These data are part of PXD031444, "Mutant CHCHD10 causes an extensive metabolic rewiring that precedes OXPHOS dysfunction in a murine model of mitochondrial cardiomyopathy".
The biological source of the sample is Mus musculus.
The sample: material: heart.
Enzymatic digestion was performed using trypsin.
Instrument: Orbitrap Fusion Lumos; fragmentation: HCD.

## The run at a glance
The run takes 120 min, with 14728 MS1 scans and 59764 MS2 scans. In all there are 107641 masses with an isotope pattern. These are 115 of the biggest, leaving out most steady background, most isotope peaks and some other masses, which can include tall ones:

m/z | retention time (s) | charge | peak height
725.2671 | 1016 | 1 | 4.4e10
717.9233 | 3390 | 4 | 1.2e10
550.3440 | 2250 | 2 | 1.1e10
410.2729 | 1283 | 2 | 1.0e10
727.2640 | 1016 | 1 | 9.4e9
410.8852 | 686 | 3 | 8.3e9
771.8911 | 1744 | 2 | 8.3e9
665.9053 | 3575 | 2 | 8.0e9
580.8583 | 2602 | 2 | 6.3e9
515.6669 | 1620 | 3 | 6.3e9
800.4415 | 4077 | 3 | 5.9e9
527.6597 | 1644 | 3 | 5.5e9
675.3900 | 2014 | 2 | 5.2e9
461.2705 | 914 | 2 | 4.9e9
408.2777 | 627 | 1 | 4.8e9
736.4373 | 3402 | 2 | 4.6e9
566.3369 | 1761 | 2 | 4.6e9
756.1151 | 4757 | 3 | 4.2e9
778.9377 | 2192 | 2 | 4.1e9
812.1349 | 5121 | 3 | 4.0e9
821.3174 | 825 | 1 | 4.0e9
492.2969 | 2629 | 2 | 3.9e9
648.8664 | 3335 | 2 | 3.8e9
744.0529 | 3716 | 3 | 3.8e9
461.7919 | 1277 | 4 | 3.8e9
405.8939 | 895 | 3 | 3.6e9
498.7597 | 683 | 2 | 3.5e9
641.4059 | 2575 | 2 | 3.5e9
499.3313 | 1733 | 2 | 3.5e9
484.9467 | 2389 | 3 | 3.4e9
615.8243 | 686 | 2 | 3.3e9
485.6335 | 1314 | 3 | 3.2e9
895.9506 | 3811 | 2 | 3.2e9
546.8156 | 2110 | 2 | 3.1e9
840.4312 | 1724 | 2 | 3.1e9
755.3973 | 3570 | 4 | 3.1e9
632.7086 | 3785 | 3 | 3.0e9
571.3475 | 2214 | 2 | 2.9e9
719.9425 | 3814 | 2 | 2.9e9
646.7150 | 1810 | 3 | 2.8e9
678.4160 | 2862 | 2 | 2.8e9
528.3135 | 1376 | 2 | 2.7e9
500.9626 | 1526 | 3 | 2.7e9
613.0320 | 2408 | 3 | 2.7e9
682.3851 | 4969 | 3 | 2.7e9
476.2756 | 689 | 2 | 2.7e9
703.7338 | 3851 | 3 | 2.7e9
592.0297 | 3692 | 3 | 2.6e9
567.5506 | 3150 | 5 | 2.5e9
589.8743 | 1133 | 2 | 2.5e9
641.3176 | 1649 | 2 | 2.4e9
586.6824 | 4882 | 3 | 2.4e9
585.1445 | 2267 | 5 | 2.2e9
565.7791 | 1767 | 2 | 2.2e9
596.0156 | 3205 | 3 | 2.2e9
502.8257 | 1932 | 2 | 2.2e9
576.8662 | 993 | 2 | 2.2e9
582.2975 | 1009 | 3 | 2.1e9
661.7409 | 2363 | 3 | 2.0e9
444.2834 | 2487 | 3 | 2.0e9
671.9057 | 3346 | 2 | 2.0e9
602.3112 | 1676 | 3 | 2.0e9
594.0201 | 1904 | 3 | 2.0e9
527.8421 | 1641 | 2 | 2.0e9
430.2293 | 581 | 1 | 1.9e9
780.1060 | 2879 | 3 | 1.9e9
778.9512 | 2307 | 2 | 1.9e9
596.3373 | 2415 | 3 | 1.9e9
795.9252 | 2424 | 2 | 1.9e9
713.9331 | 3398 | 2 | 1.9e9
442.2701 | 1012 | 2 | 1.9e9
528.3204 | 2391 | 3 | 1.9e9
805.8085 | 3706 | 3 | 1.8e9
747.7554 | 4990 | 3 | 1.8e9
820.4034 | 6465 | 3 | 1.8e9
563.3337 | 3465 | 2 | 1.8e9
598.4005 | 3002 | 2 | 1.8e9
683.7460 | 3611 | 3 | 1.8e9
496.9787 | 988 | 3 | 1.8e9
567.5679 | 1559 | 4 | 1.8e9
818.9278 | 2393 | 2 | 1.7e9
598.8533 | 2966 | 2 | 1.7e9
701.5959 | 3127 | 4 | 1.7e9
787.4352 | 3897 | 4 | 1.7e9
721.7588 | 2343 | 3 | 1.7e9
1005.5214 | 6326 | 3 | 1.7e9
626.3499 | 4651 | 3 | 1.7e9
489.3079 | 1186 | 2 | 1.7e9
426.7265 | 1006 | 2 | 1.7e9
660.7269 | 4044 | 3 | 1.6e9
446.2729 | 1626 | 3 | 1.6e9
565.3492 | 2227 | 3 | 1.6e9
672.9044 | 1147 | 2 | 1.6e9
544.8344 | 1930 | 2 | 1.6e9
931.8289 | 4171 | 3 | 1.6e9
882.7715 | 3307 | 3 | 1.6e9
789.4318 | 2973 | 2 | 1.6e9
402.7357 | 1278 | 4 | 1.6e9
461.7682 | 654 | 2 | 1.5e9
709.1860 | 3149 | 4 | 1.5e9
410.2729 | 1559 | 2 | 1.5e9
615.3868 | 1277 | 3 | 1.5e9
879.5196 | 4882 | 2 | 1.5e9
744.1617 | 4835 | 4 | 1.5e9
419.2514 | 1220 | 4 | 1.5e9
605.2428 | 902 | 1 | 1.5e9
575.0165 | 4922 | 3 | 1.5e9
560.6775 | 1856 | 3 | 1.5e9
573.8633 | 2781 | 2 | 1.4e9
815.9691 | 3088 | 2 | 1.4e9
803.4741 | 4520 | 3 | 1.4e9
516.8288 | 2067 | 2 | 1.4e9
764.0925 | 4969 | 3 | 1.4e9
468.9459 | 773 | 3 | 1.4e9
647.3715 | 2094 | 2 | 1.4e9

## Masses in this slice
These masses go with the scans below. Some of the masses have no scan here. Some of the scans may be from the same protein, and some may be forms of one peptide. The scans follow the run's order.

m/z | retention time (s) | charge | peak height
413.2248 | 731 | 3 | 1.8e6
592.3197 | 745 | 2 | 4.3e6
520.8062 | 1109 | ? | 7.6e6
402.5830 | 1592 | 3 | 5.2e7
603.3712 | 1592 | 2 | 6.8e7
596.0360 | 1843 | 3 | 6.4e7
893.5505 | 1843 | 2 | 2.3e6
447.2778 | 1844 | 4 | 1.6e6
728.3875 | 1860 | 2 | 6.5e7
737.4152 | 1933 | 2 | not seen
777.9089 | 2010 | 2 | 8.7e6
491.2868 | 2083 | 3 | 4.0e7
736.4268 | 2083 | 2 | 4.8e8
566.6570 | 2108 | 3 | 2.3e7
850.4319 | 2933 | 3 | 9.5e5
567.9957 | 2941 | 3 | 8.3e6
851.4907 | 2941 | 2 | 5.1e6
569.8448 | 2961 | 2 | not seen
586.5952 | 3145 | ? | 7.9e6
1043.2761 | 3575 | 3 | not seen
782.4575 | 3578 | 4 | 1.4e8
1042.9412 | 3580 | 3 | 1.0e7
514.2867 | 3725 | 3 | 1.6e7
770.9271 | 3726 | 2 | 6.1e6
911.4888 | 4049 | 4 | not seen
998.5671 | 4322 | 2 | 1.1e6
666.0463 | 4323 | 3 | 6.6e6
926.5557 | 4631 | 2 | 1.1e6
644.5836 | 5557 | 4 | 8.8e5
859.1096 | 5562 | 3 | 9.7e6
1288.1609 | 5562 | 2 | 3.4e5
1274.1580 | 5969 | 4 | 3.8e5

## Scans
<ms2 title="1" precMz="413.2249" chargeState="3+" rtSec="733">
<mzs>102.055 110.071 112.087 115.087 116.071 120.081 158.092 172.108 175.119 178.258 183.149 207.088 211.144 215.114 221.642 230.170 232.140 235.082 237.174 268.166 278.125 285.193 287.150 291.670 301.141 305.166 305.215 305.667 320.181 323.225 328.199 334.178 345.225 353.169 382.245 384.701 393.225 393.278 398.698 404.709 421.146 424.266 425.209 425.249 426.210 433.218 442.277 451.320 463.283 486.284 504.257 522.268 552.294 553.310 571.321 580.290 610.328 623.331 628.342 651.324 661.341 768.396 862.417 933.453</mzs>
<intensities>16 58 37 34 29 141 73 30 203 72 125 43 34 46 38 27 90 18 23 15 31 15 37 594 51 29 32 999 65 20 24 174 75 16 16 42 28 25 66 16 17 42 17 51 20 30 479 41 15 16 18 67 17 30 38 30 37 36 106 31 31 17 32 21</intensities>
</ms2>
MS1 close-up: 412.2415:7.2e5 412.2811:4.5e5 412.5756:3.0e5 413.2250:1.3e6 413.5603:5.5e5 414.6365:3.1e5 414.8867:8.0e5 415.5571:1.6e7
Peptide call: [+304.2071]-AD[-18.0106]HGEPIGR (very likely, 85%)
Source protein: Heat shock protein HSP 90-beta (Hsp90ab1, P11499)
Ion assignments:
immonium E 102.06
immonium H 110.07
immonium R-NH3 112.09
y1-NH3 158.09
y1 175.12
internal-PI-CO 183.15
internal-D[-18.0106]H-CO 207.09
internal-PI 211.14
y2-NH3 215.11
y4++ 221.64
y2 232.14
internal-D[-18.0106]H 235.08
internal-PIG 268.17
intact tag 305.22
b3++ 305.67
y3-NH3 328.20
b4++ 334.18
y3 345.23
b5++ 398.70
internal-D[-18.0106]HGE 421.15
y4-H2O 424.27
y4-NH3 425.25
y4 442.28
y5-H2O 553.31
y5 571.32
b3 610.33
y6 628.34
y8 862.42

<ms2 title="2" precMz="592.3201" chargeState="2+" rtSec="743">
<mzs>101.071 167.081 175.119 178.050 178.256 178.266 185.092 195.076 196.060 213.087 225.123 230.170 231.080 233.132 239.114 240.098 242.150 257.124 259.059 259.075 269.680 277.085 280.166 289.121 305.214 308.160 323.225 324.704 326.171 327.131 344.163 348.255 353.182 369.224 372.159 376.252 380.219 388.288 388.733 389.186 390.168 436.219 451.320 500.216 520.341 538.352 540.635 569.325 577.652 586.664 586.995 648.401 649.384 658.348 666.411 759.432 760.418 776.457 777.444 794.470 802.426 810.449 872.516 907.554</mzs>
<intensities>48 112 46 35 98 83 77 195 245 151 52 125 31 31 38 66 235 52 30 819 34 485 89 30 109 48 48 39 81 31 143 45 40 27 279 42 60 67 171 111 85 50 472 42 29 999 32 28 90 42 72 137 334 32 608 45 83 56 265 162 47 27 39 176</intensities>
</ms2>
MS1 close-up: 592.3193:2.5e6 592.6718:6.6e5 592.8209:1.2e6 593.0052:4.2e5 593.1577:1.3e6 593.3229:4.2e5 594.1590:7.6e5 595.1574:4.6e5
Peptide call: EM[+15.9949]LQQSK[+304.2071] (near certain, 99%)
Source protein: Heat shock protein HSP 90-beta (Hsp90ab1, P11499) (or a close relative)
Ion assignments:
immonium Q 101.07
b2-CH4SO 213.09
internal-LQ 242.15
internal-QQ 257.12
b2-H2O 259.08
b2 277.09
intact tag 305.21
b3-CH4SO 326.17
b3-H2O 372.16
y4-H2O++ 388.73
internal-M[+15.9949]LQ 389.19
b3 390.17
y1 451.32
b4-H2O 500.22
y2-H2O 520.34
y2 538.35
y3-H2O 648.40
y3-NH3 649.38
y3 666.41
y4-H2O 776.46
y4-NH3 777.44
y4 794.47
y5 907.55

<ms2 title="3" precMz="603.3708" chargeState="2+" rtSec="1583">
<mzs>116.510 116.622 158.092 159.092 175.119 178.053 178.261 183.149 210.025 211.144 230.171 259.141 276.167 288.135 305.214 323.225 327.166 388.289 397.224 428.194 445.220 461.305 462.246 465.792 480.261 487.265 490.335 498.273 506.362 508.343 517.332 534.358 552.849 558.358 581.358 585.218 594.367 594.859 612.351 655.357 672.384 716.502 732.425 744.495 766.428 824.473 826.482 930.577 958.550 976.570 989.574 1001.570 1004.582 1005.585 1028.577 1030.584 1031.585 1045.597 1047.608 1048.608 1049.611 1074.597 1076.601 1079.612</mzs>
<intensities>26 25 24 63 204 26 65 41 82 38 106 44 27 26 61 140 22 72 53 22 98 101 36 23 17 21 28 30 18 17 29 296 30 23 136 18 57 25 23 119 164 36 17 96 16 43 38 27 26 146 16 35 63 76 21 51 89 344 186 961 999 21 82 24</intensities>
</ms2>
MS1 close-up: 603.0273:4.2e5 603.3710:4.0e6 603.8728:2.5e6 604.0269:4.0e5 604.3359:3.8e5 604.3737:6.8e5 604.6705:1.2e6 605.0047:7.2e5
Peptide call: TK[+304.2071]PIWTR (near certain, 98%)
Source protein: Heat shock protein HSP 90-beta (Hsp90ab1, P11499) (or a close relative)
Ion assignments:
y1-NH3 158.09
immonium W 159.09
y1 175.12
y2-NH3 259.14
y2 276.17
intact tag 305.21
internal-PIW 397.22
y3-NH3 445.22
y3 462.25
b5++ 465.79
internal-PIWT 498.27
a2 506.36
b2-NH3 517.33
b2 534.36
y6++ 552.85
parent-H2O++ 594.37
parent-NH3++ 594.86
y5-NH3 655.36
y5 672.38
a4 716.50
b4 744.50
b5 930.58

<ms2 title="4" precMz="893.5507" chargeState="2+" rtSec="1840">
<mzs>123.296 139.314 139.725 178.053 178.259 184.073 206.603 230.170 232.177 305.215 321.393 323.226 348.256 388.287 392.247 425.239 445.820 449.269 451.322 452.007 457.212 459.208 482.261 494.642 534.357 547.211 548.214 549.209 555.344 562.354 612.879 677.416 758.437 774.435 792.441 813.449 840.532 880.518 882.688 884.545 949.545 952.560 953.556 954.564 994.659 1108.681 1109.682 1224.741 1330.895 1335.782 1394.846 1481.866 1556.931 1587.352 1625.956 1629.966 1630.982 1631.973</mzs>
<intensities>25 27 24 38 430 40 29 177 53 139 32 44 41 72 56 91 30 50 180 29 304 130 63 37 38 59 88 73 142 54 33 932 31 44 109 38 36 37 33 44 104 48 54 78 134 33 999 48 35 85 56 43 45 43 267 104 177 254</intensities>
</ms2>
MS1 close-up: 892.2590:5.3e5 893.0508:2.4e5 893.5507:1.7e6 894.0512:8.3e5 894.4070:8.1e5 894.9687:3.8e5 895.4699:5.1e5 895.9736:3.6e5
Peptide call: [+304.2071]-SGLK[+304.2071]DPEK[+304.2071] (near certain, 99%)
Source protein: D-beta-hydroxybutyrate dehydrogenase, mitochondrial (Bdh1, Q80XN0)
Ion assignments:
intact tag 305.22
b1 392.25
b2 449.27
y1 451.32
a3 534.36
b5++ 555.34
b3 562.35
y5++ 612.88
y3 677.42
y4-H2O 774.44
y4 792.44
parent-H2O++ 884.55
b4 994.66
b5 1109.68
y5 1224.74
b7 1335.78
y7 1394.85

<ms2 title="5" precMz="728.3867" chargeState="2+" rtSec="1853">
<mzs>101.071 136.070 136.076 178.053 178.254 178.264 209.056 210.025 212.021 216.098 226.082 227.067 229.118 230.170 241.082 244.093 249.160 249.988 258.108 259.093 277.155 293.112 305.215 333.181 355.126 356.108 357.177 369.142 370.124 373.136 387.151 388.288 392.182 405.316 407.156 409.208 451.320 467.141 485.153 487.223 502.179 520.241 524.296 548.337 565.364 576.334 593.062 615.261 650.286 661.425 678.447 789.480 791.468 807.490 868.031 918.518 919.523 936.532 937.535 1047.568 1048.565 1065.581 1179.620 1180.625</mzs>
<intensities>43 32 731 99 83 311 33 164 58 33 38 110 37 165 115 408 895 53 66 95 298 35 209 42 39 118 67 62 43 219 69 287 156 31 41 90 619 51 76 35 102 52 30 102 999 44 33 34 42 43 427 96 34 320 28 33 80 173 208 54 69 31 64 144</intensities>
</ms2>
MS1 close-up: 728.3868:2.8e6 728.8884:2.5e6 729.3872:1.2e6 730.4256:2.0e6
Peptide call: YIDQEELNK[+304.2071] (near certain, 99%)
Source protein: Heat shock protein HSP 90-beta (Hsp90ab1, P11499) (or a close relative)
Ion assignments:
immonium Q 101.07
immonium Y 136.08
internal-DQ-CO 216.10
internal-ID 229.12
internal-EE-H2O 241.08
internal-DQ 244.09
a2 249.16
internal-QE 258.11
internal-EE 259.09
b2 277.16
intact tag 305.22
internal-DQE-H2O 355.13
internal-IDQ 357.18
internal-QEE-H2O 369.14
internal-DQE 373.14
internal-QEE 387.15
b3 392.18
y1 451.32
internal-DQEE 502.18
b4 520.24
y2-NH3 548.34
y2 565.36
y3-NH3 661.43
y3 678.45
y4-H2O 789.48
y4 807.49
y5-H2O 918.52
y5 936.53
y6-NH3 1047.57
y6-NH3 isotope 1048.57
y7 1179.62

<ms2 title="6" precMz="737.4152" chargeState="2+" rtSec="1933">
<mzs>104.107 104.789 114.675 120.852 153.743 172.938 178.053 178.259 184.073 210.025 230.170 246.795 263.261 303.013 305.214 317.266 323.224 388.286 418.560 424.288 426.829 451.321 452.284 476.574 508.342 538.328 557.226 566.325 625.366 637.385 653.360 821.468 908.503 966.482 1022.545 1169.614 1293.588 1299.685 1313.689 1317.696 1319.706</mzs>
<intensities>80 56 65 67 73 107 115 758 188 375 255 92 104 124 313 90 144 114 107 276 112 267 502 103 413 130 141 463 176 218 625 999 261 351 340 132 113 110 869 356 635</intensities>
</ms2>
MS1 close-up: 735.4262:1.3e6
Peptide call: [+304.2071]-FNSPSEGK[+304.2071] (near certain, 99%)
Source protein: a variant or close relative of Transforming acidic coiled-coil-containing protein 2 (Tacc2, Q9JJG0)
Ion assignments:
intact tag 305.21
a1 424.29
y1 451.32
b1 452.28
y2 508.34
a2 538.33
b2 566.33
a3 625.37
y3 637.39
b3 653.36
y5 821.47
y6 908.50
b6 966.48
y7 1022.55

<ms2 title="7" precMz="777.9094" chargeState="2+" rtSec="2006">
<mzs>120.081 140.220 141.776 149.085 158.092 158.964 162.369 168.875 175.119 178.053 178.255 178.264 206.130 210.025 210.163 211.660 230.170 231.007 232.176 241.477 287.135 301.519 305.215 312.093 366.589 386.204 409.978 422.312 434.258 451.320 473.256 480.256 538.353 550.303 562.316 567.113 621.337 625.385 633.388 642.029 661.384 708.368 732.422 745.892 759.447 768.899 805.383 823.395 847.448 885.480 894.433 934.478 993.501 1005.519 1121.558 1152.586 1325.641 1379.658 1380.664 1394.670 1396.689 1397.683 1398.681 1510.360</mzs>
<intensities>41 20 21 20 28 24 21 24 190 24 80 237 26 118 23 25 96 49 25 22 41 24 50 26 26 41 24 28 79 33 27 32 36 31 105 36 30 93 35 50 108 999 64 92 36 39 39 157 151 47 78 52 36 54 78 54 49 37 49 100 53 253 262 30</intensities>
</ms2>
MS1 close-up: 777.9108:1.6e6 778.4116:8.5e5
Peptide call: [+304.2071]-EQVAN[+0.9840]SAFVER (near certain, 99%)
Source protein: Heat shock protein HSP 90-beta (Hsp90ab1, P11499)
Ion assignments:
immonium F 120.08
y1-NH3 158.09
y1 175.12
y2-NH3 287.14
intact tag 305.22
y3-NH3 386.20
b1 434.26
y4 550.30
b2 562.32
y5 621.34
a3 633.39
b3 661.38
y6 708.37
b4 732.42
parent-H2O++ 768.90
y7-H2O 805.38
y7 823.40
b5 847.45
y8 894.43
b6 934.48
y9 993.50
b7 1005.52
y10 1121.56
b8 1152.59

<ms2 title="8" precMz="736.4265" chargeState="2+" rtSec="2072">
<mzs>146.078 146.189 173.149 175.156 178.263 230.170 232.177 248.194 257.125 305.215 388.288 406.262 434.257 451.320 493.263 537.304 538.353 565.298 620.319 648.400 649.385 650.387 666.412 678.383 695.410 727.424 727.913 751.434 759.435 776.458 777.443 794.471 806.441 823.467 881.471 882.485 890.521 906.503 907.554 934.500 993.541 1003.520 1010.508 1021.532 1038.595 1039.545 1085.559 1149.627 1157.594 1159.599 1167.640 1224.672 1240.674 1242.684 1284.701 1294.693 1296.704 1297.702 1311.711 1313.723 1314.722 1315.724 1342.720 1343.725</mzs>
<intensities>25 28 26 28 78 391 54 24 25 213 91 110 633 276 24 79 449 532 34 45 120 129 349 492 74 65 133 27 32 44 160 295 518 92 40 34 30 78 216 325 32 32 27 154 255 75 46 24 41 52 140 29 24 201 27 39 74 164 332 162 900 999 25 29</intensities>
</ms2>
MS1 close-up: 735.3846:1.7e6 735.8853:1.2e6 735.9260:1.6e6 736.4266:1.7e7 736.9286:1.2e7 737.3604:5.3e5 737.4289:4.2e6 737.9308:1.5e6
Relative to scan 2, this peptide measures about 288.21 Da heavier. Recurring here: scan 2's y1, y2, y3, y4 and y5. Shifted by that mass: that scan's b2 to 565.30, b3 to 678.38.
Peptide call: [+304.2071]-EMLQQSK[+304.2071] (near certain, 99%)
Source protein: Heat shock protein HSP 90-beta (Hsp90ab1, P11499) (or a close relative)
Ion assignments:
internal-QQ 257.13
intact tag 305.22
a1 406.26
b1 434.26
y1 451.32
a2 537.30
y2 538.35
b2 565.30
y3-H2O 648.40
y3-NH3 649.39
a3 650.39
y3 666.41
b3 678.38
parent-H2O++ 727.42
parent-NH3++ 727.91
y4-H2O 776.46
y4-NH3 777.44
y4 794.47
b4 806.44
y5-NH3 890.52
a5 906.50
y5 907.55
b5 934.50
a6 993.54
b6-H2O 1003.52
b6 1021.53
y6 1038.60

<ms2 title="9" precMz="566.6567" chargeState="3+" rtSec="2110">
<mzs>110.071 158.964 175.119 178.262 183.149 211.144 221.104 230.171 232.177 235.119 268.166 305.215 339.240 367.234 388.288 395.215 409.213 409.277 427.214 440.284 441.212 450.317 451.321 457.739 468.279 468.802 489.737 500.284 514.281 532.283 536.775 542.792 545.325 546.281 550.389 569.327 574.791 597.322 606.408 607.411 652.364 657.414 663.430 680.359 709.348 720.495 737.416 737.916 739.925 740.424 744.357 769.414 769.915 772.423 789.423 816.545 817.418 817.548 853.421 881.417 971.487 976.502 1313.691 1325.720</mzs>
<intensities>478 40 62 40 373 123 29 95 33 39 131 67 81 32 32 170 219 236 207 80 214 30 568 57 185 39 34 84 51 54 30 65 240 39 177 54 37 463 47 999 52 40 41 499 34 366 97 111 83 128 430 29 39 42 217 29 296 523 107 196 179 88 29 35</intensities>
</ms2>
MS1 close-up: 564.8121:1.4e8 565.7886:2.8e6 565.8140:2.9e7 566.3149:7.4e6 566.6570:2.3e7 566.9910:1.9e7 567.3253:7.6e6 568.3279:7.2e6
Peptide call: [+304.2071]-YEM[+15.9949]HPLGVK[+304.2071] (near certain, 99%)
Source protein: D-beta-hydroxybutyrate dehydrogenase, mitochondrial (Bdh1, Q80XN0)
Ion assignments:
immonium H 110.07
internal-PL-CO 183.15
internal-PL 211.14
internal-HP 235.12
internal-PLG 268.17
intact tag 305.22
internal-PLGV 367.23
y5++ 409.28
a1 440.28
b4++ 441.21
y1 451.32
b1 468.28
b5++ 489.74
parent-CH4SO+++ 545.33
b6++ 546.28
y2 550.39
a2 569.33
b7++ 574.79
b2 597.32
y3 607.41
b3-CH4SO 680.36
y4 720.50
b3 744.36
b4-CH4SO 817.42
y5 817.55
a4 853.42
b4 881.42

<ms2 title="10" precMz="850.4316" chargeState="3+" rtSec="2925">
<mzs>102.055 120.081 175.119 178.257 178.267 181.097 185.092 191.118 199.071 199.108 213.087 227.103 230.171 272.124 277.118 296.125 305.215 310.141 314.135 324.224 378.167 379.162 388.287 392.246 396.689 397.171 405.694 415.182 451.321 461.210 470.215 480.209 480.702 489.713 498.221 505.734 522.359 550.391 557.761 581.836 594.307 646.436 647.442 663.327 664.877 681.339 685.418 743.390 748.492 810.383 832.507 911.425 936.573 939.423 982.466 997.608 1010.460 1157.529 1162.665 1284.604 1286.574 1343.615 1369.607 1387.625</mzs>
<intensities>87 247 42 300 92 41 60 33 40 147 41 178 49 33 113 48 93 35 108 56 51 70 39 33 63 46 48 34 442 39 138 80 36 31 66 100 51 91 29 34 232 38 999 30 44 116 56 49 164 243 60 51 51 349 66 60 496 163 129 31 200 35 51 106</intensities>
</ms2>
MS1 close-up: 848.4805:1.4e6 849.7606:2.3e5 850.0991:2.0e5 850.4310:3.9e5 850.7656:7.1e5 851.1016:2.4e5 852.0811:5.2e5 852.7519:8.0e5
Peptide call: [+304.2071]-SSDSEEAFETPESTTPVK[+304.2071] (near certain, 99%)
Source protein: Transforming acidic coiled-coil-containing protein 2 (Tacc2, Q9JJG0)
Ion assignments:
immonium E 102.06
immonium F 120.08
internal-TP-H2O 181.10
internal-TP 199.11
internal-PE 227.10
internal-FE 277.12
internal-PES-H2O 296.13
intact tag 305.22
internal-PES 314.14
y3++ 324.22
internal-FET 378.17
b1 392.25
internal-TPES 415.18
y1 451.32
y2 550.39
y8++ 581.84
b3 594.31
y3 647.44
b4-H2O 663.33
b4 681.34
y4 748.49
b5 810.38
y5-NH3 832.51
a6 911.43
y6 936.57
b6 939.42
a7 982.47
b7 1010.46
b8 1157.53
y8 1162.67
b9 1286.57
b10-H2O 1369.61
b10 1387.63

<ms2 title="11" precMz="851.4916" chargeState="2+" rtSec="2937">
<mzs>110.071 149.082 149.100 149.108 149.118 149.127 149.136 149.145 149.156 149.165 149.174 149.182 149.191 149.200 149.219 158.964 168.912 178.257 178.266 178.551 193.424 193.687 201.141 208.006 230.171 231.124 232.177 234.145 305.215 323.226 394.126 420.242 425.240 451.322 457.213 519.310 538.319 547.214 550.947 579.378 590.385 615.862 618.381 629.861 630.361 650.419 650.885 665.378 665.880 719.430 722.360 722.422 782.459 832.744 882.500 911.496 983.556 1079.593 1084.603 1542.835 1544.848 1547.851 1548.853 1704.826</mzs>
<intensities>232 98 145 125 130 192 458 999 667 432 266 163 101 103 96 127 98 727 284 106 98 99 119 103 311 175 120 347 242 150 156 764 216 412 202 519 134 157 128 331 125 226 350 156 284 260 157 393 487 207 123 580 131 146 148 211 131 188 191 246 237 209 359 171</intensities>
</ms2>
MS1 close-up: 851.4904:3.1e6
Peptide call: [+304.2071]-DVVTTTMAGAK[+304.2071] (near certain, 99%)
Source protein: Perilipin-2 (Plin2, P43883)
Ion assignments:
intact tag 305.22
b1 420.24
y1 451.32
b2 519.31
y3 579.38
a3 590.39
b3 618.38
y4 650.42
b4 719.43
y6 882.50
y7 983.56
y8 1084.60

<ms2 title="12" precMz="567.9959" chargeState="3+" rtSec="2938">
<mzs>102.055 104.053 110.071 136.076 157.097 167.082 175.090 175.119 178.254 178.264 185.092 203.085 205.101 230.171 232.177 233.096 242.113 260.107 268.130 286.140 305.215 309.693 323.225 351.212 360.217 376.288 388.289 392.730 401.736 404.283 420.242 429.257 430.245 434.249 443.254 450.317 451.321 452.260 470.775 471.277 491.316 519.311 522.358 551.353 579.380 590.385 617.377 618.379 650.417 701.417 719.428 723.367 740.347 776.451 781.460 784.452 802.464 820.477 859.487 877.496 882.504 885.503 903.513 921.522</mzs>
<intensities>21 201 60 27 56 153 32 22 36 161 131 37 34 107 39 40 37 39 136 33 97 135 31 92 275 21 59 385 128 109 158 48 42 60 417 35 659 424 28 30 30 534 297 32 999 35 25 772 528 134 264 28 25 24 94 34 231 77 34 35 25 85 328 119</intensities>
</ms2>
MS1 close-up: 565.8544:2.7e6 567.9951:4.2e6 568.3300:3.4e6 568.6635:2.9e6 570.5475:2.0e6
The same neutral mass as scan 11, in a different charge state and at about the same time. The peaks in common include scan 11's b1, b2, b3, b4, y1, y3, y4 and y6.
Peptide call: [+304.2071]-DVVTTTMAGAK[+304.2071] (near certain, 99%)
Source protein: Perilipin-2 (Plin2, P43883)
Ion assignments:
immonium M 104.05
internal-MA-CO 175.09
internal-MA 203.09
internal-TM-CO 205.10
internal-TM 233.10
internal-MAG 260.11
intact tag 305.22
b1 420.24
y1 451.32
a2 491.32
b2 519.31
y2 522.36
y3 579.38
a3 590.39
b3 618.38
y4 650.42
b4-H2O 701.42
b4 719.43
y5 781.46
b5-H2O 802.46
b5 820.48
y6 882.50
b6-H2O 903.51
b6 921.52

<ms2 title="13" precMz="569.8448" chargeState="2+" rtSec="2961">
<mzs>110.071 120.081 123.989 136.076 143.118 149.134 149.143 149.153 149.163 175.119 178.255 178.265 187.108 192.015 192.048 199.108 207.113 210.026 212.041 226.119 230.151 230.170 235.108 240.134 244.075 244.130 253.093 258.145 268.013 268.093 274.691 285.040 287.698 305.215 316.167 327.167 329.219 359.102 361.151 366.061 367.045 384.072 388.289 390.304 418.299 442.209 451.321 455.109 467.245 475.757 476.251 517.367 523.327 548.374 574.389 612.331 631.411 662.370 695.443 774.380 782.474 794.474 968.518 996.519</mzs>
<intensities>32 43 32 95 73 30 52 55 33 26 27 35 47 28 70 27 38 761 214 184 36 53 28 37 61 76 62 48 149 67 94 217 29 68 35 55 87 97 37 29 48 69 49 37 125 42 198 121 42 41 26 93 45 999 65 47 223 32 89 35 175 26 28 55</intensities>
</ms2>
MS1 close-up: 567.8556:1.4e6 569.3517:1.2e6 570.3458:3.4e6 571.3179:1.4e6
Peptide call: VSGISFPK[+304.2071] (near certain, 99%)
Source protein: Threonine--tRNA ligase, mitochondrial (Tars2, Q3UQ84)
Ion assignments:
immonium F 120.08
b2 187.11
b3-H2O 226.12
internal-SGI-H2O 240.13
b3 244.13
internal-SGI 258.15
intact tag 305.22
y1 451.32
y2 548.37
y3 695.44
y4 782.47

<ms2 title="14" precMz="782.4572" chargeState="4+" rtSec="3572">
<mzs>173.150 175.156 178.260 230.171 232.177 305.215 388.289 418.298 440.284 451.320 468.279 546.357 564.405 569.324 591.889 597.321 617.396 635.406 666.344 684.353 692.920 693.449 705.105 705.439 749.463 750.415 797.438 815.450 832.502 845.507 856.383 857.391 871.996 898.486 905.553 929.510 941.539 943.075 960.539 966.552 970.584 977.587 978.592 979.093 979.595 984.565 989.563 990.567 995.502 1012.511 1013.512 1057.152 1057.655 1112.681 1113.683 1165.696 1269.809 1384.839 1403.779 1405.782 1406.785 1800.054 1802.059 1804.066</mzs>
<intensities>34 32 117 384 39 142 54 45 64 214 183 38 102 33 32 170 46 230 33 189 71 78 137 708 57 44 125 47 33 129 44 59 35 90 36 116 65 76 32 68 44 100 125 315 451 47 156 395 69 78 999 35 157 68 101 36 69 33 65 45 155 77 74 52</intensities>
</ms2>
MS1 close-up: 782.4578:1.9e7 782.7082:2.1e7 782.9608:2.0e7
Peptide call: [+304.2071]-YESLTDPSK[+304.2071]LDSGK[+304.2071]ELK[+304.2071] (near certain, 99%)
Source protein: Heat shock protein HSP 90-beta (Hsp90ab1, P11499)
Ion assignments:
intact tag 305.22
a1 440.28
y1 451.32
b1 468.28
y2 564.41
a2 569.32
y5++ 591.89
b2 597.32
internal-PSK[+304.2071] 617.40
y6++ 635.41
b3-H2O 666.34
b3 684.35
y7++ 692.92
y3 693.45
y11+++ 705.44
y8++ 749.46
b4 797.44
b9++ 815.45
internal-PSK[+304.2071]LD 845.51
b10++ 872.00
b5 898.49
b11++ 929.51
b6-H2O 995.50
b6 1013.51
y11++ 1057.66
y13++ 1165.70
y6 1269.81
y7 1384.84

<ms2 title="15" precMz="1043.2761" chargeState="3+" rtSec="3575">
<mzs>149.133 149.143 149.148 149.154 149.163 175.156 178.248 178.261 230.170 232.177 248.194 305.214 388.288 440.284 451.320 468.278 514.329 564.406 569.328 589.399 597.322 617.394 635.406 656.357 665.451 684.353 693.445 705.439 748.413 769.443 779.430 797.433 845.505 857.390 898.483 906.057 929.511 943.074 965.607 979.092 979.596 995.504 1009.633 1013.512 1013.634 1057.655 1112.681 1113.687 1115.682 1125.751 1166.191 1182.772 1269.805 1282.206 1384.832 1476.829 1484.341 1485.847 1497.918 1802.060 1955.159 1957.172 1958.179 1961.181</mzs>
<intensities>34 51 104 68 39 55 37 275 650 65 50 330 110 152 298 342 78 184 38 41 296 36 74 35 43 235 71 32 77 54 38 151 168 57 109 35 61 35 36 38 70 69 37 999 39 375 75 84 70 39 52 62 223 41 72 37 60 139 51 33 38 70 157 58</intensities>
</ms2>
Peptide call: [+304.2071]-YESLTDPSK[+304.2071]LDSGK[+304.2071]ELK[+304.2071] at M+1 (near certain, 99%)
Source protein: Heat shock protein HSP 90-beta (Hsp90ab1, P11499)
Ion assignments:
intact tag 305.21
a1 440.28
y1 451.32
b1 468.28
y2 564.41
a2 569.33
b2 597.32
internal-PSK[+304.2071] 617.39
y6++ 635.41
a3 656.36
b3 684.35
y3 693.45
a4 769.44
b4-H2O 779.43
b4 797.43
internal-PSK[+304.2071]LD 845.51
b5 898.48
b11++ 929.51
y9++ 965.61
b6-H2O 995.50
b6 1013.51
y11++ 1057.66
y4 1125.75
y5 1182.77
y6 1269.81
b15++ 1282.21
y7 1384.83
y8 1497.92

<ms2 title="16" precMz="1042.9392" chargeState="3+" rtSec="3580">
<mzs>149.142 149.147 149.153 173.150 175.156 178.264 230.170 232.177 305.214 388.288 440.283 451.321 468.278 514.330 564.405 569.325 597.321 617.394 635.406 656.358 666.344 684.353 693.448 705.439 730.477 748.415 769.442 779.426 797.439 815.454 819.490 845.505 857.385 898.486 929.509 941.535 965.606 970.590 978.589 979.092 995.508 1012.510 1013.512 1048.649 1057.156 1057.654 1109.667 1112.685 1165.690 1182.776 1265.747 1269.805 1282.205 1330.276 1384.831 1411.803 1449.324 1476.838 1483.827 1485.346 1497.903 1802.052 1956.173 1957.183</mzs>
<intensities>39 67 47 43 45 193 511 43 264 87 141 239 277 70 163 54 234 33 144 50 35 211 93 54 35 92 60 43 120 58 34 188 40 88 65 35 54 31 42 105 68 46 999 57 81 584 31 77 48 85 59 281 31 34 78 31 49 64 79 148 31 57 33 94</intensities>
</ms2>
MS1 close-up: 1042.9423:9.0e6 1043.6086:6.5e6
Same neutral mass as scan 14, in a different charge state and at about the same time. Recurring here: scan 14's y1, y2, y3, y6, y6++, y7, y11++ and y13++.
Peptide call: [+304.2071]-YESLTDPSK[+304.2071]LDSGK[+304.2071]ELK[+304.2071] (near certain, 99%)
Source protein: Heat shock protein HSP 90-beta (Hsp90ab1, P11499)
Ion assignments:
intact tag 305.21
a1 440.28
y1 451.32
b1 468.28
y2 564.41
a2 569.33
b2 597.32
internal-PSK[+304.2071] 617.39
y6++ 635.41
a3 656.36
b3-H2O 666.34
b3 684.35
y3 693.45
internal-PSK[+304.2071]L 730.48
a4 769.44
b4-H2O 779.43
b4 797.44
b9++ 815.45
internal-PSK[+304.2071]LD 845.51
b5 898.49
b11++ 929.51
y9++ 965.61
b6-H2O 995.51
b6 1013.51
y11-H2O++ 1048.65
y11++ 1057.65
y13++ 1165.69
y5 1182.78
y15++ 1265.75
y6 1269.81
b15++ 1282.21
y16++ 1330.28
y7 1384.83
y8 1497.90

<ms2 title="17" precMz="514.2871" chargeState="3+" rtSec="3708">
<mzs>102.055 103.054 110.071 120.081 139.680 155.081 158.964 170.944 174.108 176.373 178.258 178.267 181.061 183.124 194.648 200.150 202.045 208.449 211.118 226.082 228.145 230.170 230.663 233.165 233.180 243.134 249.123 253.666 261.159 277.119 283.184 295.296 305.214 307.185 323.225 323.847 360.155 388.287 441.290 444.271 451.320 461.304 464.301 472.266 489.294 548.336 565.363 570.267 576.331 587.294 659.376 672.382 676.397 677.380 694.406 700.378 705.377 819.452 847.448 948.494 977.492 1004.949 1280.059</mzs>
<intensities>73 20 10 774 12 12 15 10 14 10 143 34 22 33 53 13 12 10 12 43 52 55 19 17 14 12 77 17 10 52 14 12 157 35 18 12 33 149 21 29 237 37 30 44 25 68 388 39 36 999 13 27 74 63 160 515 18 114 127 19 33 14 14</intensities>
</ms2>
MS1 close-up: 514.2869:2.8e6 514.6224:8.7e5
Peptide call: RAPFDLFENK[+304.2071] (near certain, 99%)
Source protein: Heat shock protein HSP 90-beta (Hsp90ab1, P11499)
Ion assignments:
immonium E 102.06
immonium F 120.08
a2 200.15
b2-NH3 211.12
b2 228.15
internal-LF-CO 233.17
internal-FE-CO 249.12
internal-LF 261.16
internal-FE 277.12
y2++ 283.18
intact tag 305.21
b3-H2O 307.19
internal-PFD 360.16
a4 444.27
y1 451.32
b4 472.27
y2-NH3 548.34
y2 565.36
b5-NH3 570.27
b5 587.29
a6 672.38
y3-H2O 676.40
y3-NH3 677.38
y3 694.41
b6 700.38
a7 819.45
b7 847.45

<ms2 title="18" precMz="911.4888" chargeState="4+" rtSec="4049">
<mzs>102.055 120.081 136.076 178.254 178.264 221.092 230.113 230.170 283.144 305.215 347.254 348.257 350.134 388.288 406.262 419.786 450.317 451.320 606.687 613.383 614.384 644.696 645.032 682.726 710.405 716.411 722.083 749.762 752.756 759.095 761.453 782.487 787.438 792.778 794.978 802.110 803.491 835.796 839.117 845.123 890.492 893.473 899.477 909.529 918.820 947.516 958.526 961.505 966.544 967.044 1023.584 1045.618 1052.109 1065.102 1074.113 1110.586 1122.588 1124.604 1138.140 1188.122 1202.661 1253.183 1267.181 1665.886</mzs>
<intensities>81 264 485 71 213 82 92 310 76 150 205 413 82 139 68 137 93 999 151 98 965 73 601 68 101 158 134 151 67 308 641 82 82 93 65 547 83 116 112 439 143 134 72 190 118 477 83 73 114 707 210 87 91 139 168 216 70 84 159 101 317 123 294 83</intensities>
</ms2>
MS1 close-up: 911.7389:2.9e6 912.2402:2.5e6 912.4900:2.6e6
Peptide call: [+304.2071]-TK[+304.2071]PIWTRNPDDITQEEYGEFYK[+304.2071] (near certain, 99%)
Source protein: Heat shock protein HSP 90-beta (Hsp90ab1, P11499)
Ion assignments:
immonium E 102.06
immonium F 120.08
immonium Y 136.08
internal-YG 221.09
internal-TQ 230.11
intact tag 305.22
internal-EYG 350.13
b1 406.26
b2++ 419.79
y1 451.32
b10+++ 606.69
y2 614.38
b11+++ 645.03
b12+++ 682.73
b13+++ 716.41
b14+++ 759.10
y3 761.45
b8-NH3++ 794.98
b15+++ 802.11
b8++ 803.49
b16+++ 845.12
y4 890.49
b17+++ 899.48
b10++ 909.53
y5 947.52
b11-NH3++ 958.53
b19+++ 961.51
b11++ 967.04
b12++ 1023.58
b13-H2O++ 1065.10
b13++ 1074.11
y6 1110.59
b14++ 1138.14
b15++ 1202.66
b16++ 1267.18

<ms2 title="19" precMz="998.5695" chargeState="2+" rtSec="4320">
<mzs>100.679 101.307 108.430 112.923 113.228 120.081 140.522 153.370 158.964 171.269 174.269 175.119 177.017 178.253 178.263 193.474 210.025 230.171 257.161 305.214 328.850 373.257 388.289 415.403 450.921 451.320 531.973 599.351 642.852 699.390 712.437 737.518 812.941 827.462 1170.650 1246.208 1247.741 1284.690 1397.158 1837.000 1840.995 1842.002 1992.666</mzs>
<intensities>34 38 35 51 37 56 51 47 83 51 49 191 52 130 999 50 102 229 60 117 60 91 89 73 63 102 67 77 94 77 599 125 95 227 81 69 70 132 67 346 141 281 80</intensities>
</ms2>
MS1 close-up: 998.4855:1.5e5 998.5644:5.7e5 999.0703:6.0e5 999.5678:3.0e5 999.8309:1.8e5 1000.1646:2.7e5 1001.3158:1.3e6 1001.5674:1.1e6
Peptide call: [+304.2071]-K[+304.2071]MWDDLPEVVR (near certain, 99%)
Source protein: D-beta-hydroxybutyrate dehydrogenase, mitochondrial (Bdh1, Q80XN0)
Ion assignments:
y1 175.12
y2-NH3 257.16
intact tag 305.21
y3 373.26
y5 599.35
b5++ 642.85
b6++ 699.39
y6 712.44
b1 737.52
y7 827.46
b5 1284.69

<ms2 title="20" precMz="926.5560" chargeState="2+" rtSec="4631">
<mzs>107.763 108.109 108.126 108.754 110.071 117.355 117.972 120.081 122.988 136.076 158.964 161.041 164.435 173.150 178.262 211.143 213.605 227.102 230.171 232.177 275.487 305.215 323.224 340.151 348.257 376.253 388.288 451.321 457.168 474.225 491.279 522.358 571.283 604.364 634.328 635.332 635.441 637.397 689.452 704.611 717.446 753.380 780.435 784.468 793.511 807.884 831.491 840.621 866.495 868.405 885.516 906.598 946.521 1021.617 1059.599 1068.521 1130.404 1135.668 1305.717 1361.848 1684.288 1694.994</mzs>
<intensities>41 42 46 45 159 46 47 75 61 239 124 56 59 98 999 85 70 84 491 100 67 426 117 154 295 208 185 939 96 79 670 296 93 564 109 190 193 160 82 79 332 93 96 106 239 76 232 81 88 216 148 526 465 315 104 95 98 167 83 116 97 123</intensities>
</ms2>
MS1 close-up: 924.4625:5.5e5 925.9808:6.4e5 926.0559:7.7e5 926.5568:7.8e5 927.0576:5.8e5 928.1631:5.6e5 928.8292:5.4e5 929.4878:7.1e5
Peptide call: [+304.2071]-ADLINN[+0.9840]LGTIAK[+304.2071] (near certain, 99%)
Source protein: Heat shock protein HSP 90-beta (Hsp90ab1, P11499) (or a close relative)
Ion assignments:
intact tag 305.22
a1 348.26
b1 376.25
y1 451.32
b2 491.28
y2 522.36
b3 604.36
y3 635.44
a4 689.45
b4 717.45
y5 793.51
b5 831.49
y6 906.60
b6 946.52
y7 1021.62
b7 1059.60
y8 1135.67
y10 1361.85

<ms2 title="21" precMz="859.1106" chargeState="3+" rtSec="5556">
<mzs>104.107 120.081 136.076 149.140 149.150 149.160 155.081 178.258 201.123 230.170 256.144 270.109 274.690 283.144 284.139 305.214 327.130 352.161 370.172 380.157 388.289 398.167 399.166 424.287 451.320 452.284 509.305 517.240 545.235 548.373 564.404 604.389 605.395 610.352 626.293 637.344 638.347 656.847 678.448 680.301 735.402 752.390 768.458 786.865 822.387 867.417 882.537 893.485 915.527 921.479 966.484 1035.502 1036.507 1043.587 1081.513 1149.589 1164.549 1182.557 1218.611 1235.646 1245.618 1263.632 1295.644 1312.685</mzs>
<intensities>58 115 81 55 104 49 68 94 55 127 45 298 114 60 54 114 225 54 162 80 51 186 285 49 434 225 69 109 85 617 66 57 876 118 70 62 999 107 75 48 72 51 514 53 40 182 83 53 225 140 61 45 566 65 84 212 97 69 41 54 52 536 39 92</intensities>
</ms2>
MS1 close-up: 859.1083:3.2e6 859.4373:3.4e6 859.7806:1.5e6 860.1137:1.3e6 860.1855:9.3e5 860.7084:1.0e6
Peptide call: [+304.2071]-FGEPWDLNPGDGAFYGPK[+304.2071] (near certain, 99%)
Source protein: Threonine--tRNA ligase, mitochondrial (Tars2, Q3UQ84)
Ion assignments:
immonium F 120.08
immonium Y 136.08
internal-PG 155.08
internal-PW-CO 256.14
internal-PGD 270.11
y2++ 274.69
internal-PW 284.14
intact tag 305.21
internal-PGDG 327.13
internal-PGDGA 398.17
internal-PWD 399.17
a1 424.29
y1 451.32
b1 452.28
b2 509.31
internal-PGDGAF 545.24
y2 548.37
y3 605.40
a3 610.35
internal-PWDLN 626.29
b3 638.35
y10++ 656.85
b4 735.40
y4 768.46
a5 893.49
y5 915.53
b5 921.48
b6 1036.51
y7 1043.59
b7 1149.59
a8 1235.65
b8-H2O 1245.62
b8 1263.63
y10 1312.69
Likely also present: [+304.2071]-FNGEDVDTISPTLGFNIK[+304.2071] [z=3] - y2 564.40, y3 678.45, b4 752.39, b5 867.42, y5 882.54, b6 966.48, b7 1081.51, b8 1182.56, b9 1295.64

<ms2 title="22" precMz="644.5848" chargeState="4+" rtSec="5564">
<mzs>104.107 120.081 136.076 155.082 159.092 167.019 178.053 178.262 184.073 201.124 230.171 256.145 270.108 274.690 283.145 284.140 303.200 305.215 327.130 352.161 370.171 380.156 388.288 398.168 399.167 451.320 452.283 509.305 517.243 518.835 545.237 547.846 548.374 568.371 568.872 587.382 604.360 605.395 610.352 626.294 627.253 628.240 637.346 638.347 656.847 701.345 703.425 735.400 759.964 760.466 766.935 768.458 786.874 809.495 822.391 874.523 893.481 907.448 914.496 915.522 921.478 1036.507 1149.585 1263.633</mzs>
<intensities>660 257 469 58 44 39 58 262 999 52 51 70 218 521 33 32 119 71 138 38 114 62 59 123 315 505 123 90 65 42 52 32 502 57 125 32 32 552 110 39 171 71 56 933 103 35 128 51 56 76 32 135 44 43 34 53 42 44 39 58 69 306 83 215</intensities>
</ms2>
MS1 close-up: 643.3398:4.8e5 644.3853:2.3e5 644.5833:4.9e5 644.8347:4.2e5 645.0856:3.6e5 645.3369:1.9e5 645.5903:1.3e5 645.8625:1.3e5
The same neutral mass as scan 21, in a different charge state and at about the same time. The peaks in common include scan 21's b8, y1, y2, y2++, y3, y4, y5 and y10++.
Peptide call: [+304.2071]-FGEPWDLNPGDGAFYGPK[+304.2071] (near certain, 99%)
Source protein: Threonine--tRNA ligase, mitochondrial (Tars2, Q3UQ84)
Ion assignments:
immonium F 120.08
immonium Y 136.08
internal-PG 155.08
immonium W 159.09
internal-PW-CO 256.15
internal-PGD 270.11
y2++ 274.69
internal-PW 284.14
y3++ 303.20
intact tag 305.22
internal-PGDG 327.13
internal-PGDGA 398.17
internal-PWD 399.17
y1 451.32
b1 452.28
b2 509.31
internal-PGDGAF 545.24
y2 548.37
y3-H2O 587.38
y3 605.40
a3 610.35
internal-PWDLN 626.29
b3 638.35
y10++ 656.85
b4 735.40
y4 768.46
a5 893.48
y5 915.52
b5 921.48
b6 1036.51
b7 1149.59
b8 1263.63

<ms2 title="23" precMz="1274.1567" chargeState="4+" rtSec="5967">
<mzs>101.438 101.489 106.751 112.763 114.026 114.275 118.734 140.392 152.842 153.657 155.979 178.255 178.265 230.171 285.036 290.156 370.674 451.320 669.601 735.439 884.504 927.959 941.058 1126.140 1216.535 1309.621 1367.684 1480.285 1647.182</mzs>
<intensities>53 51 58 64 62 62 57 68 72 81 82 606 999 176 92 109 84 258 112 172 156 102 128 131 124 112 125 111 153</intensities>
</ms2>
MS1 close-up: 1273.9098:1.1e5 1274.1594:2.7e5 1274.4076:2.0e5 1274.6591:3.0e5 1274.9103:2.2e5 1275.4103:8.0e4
Peptide call: unknown

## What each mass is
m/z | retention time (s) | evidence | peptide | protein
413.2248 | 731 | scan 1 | [+304.2071]-AD[-18.0106]HGEPIGR | Hsp90ab1
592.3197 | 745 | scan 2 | EM[+15.9949]LQQSK[+304.2071] | Hsp90ab1 (or a close relative)
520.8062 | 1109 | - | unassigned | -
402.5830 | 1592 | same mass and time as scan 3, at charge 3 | TK[+304.2071]PIWTR | Hsp90ab1 (or a close relative)
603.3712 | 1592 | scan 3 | TK[+304.2071]PIWTR | Hsp90ab1 (or a close relative)
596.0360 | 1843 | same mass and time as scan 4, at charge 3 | [+304.2071]-SGLK[+304.2071]DPEK[+304.2071] | Bdh1
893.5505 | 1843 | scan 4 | [+304.2071]-SGLK[+304.2071]DPEK[+304.2071] | Bdh1
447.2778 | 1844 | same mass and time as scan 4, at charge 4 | [+304.2071]-SGLK[+304.2071]DPEK[+304.2071] | Bdh1
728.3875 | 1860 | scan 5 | YIDQEELNK[+304.2071] | Hsp90ab1 (or a close relative)
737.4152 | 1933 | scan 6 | [+304.2071]-FNSPSEGK[+304.2071] | a variant or close relative of Tacc2
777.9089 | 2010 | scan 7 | [+304.2071]-EQVAN[+0.9840]SAFVER | Hsp90ab1
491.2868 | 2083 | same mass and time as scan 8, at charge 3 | [+304.2071]-EMLQQSK[+304.2071] | Hsp90ab1 (or a close relative)
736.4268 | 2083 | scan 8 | [+304.2071]-EMLQQSK[+304.2071] | Hsp90ab1 (or a close relative)
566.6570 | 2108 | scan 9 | [+304.2071]-YEM[+15.9949]HPLGVK[+304.2071] | Bdh1
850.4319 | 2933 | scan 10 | [+304.2071]-SSDSEEAFETPESTTPVK[+304.2071] | Tacc2
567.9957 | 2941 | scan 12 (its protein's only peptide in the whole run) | [+304.2071]-DVVTTTMAGAK[+304.2071] | Plin2 (rests on one peptide)
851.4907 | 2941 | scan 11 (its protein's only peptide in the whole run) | [+304.2071]-DVVTTTMAGAK[+304.2071] | Plin2 (rests on one peptide)
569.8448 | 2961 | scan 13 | VSGISFPK[+304.2071] | Tars2
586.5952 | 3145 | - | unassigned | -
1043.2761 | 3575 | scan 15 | [+304.2071]-YESLTDPSK[+304.2071]LDSGK[+304.2071]ELK[+304.2071] at M+1 | Hsp90ab1
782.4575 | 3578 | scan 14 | [+304.2071]-YESLTDPSK[+304.2071]LDSGK[+304.2071]ELK[+304.2071] | Hsp90ab1
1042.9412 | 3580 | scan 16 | [+304.2071]-YESLTDPSK[+304.2071]LDSGK[+304.2071]ELK[+304.2071] | Hsp90ab1
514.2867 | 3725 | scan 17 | RAPFDLFENK[+304.2071] | Hsp90ab1
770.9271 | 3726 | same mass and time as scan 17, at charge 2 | RAPFDLFENK[+304.2071] | Hsp90ab1
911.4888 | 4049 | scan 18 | [+304.2071]-TK[+304.2071]PIWTRNPDDITQEEYGEFYK[+304.2071] | Hsp90ab1
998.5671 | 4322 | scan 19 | [+304.2071]-K[+304.2071]MWDDLPEVVR | Bdh1
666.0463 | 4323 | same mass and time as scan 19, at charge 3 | [+304.2071]-K[+304.2071]MWDDLPEVVR | Bdh1
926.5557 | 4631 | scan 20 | [+304.2071]-ADLINN[+0.9840]LGTIAK[+304.2071] | Hsp90ab1 (or a close relative)
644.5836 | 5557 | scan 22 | [+304.2071]-FGEPWDLNPGDGAFYGPK[+304.2071] | Tars2
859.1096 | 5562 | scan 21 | [+304.2071]-FGEPWDLNPGDGAFYGPK[+304.2071] | Tars2
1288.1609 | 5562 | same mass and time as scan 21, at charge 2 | [+304.2071]-FGEPWDLNPGDGAFYGPK[+304.2071] | Tars2
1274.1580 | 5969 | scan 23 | unassigned | -

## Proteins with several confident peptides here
- Scans 1, 2, 3, 5, 7, 8, 14, 15, 16, 17, 18 and 20: 9 peptides of Heat shock protein HSP 90-beta (Hsp90ab1, P11499). These scans cover residues 56-72, 96-107, 169-177, 276-306, 338-347, 393-399 and 492-502 of its 724 residues. 4 of the peptides could also come from a close relative.
- Scans 4, 9 and 19: 3 peptides of D-beta-hydroxybutyrate dehydrogenase, mitochondrial (Bdh1, Q80XN0). These scans cover residues 129-136, 224-232 and 259-269 of its 343 residues.
- Scans 6 and 10: 2 peptides of Transforming acidic coiled-coil-containing protein 2 (Tacc2, Q9JJG0) or of its close relatives.
- Scans 13, 21 and 22: 2 peptides of Threonine--tRNA ligase, mitochondrial (Tars2, Q3UQ84). These scans cover residues 281-288 and 527-544 of its 723 residues.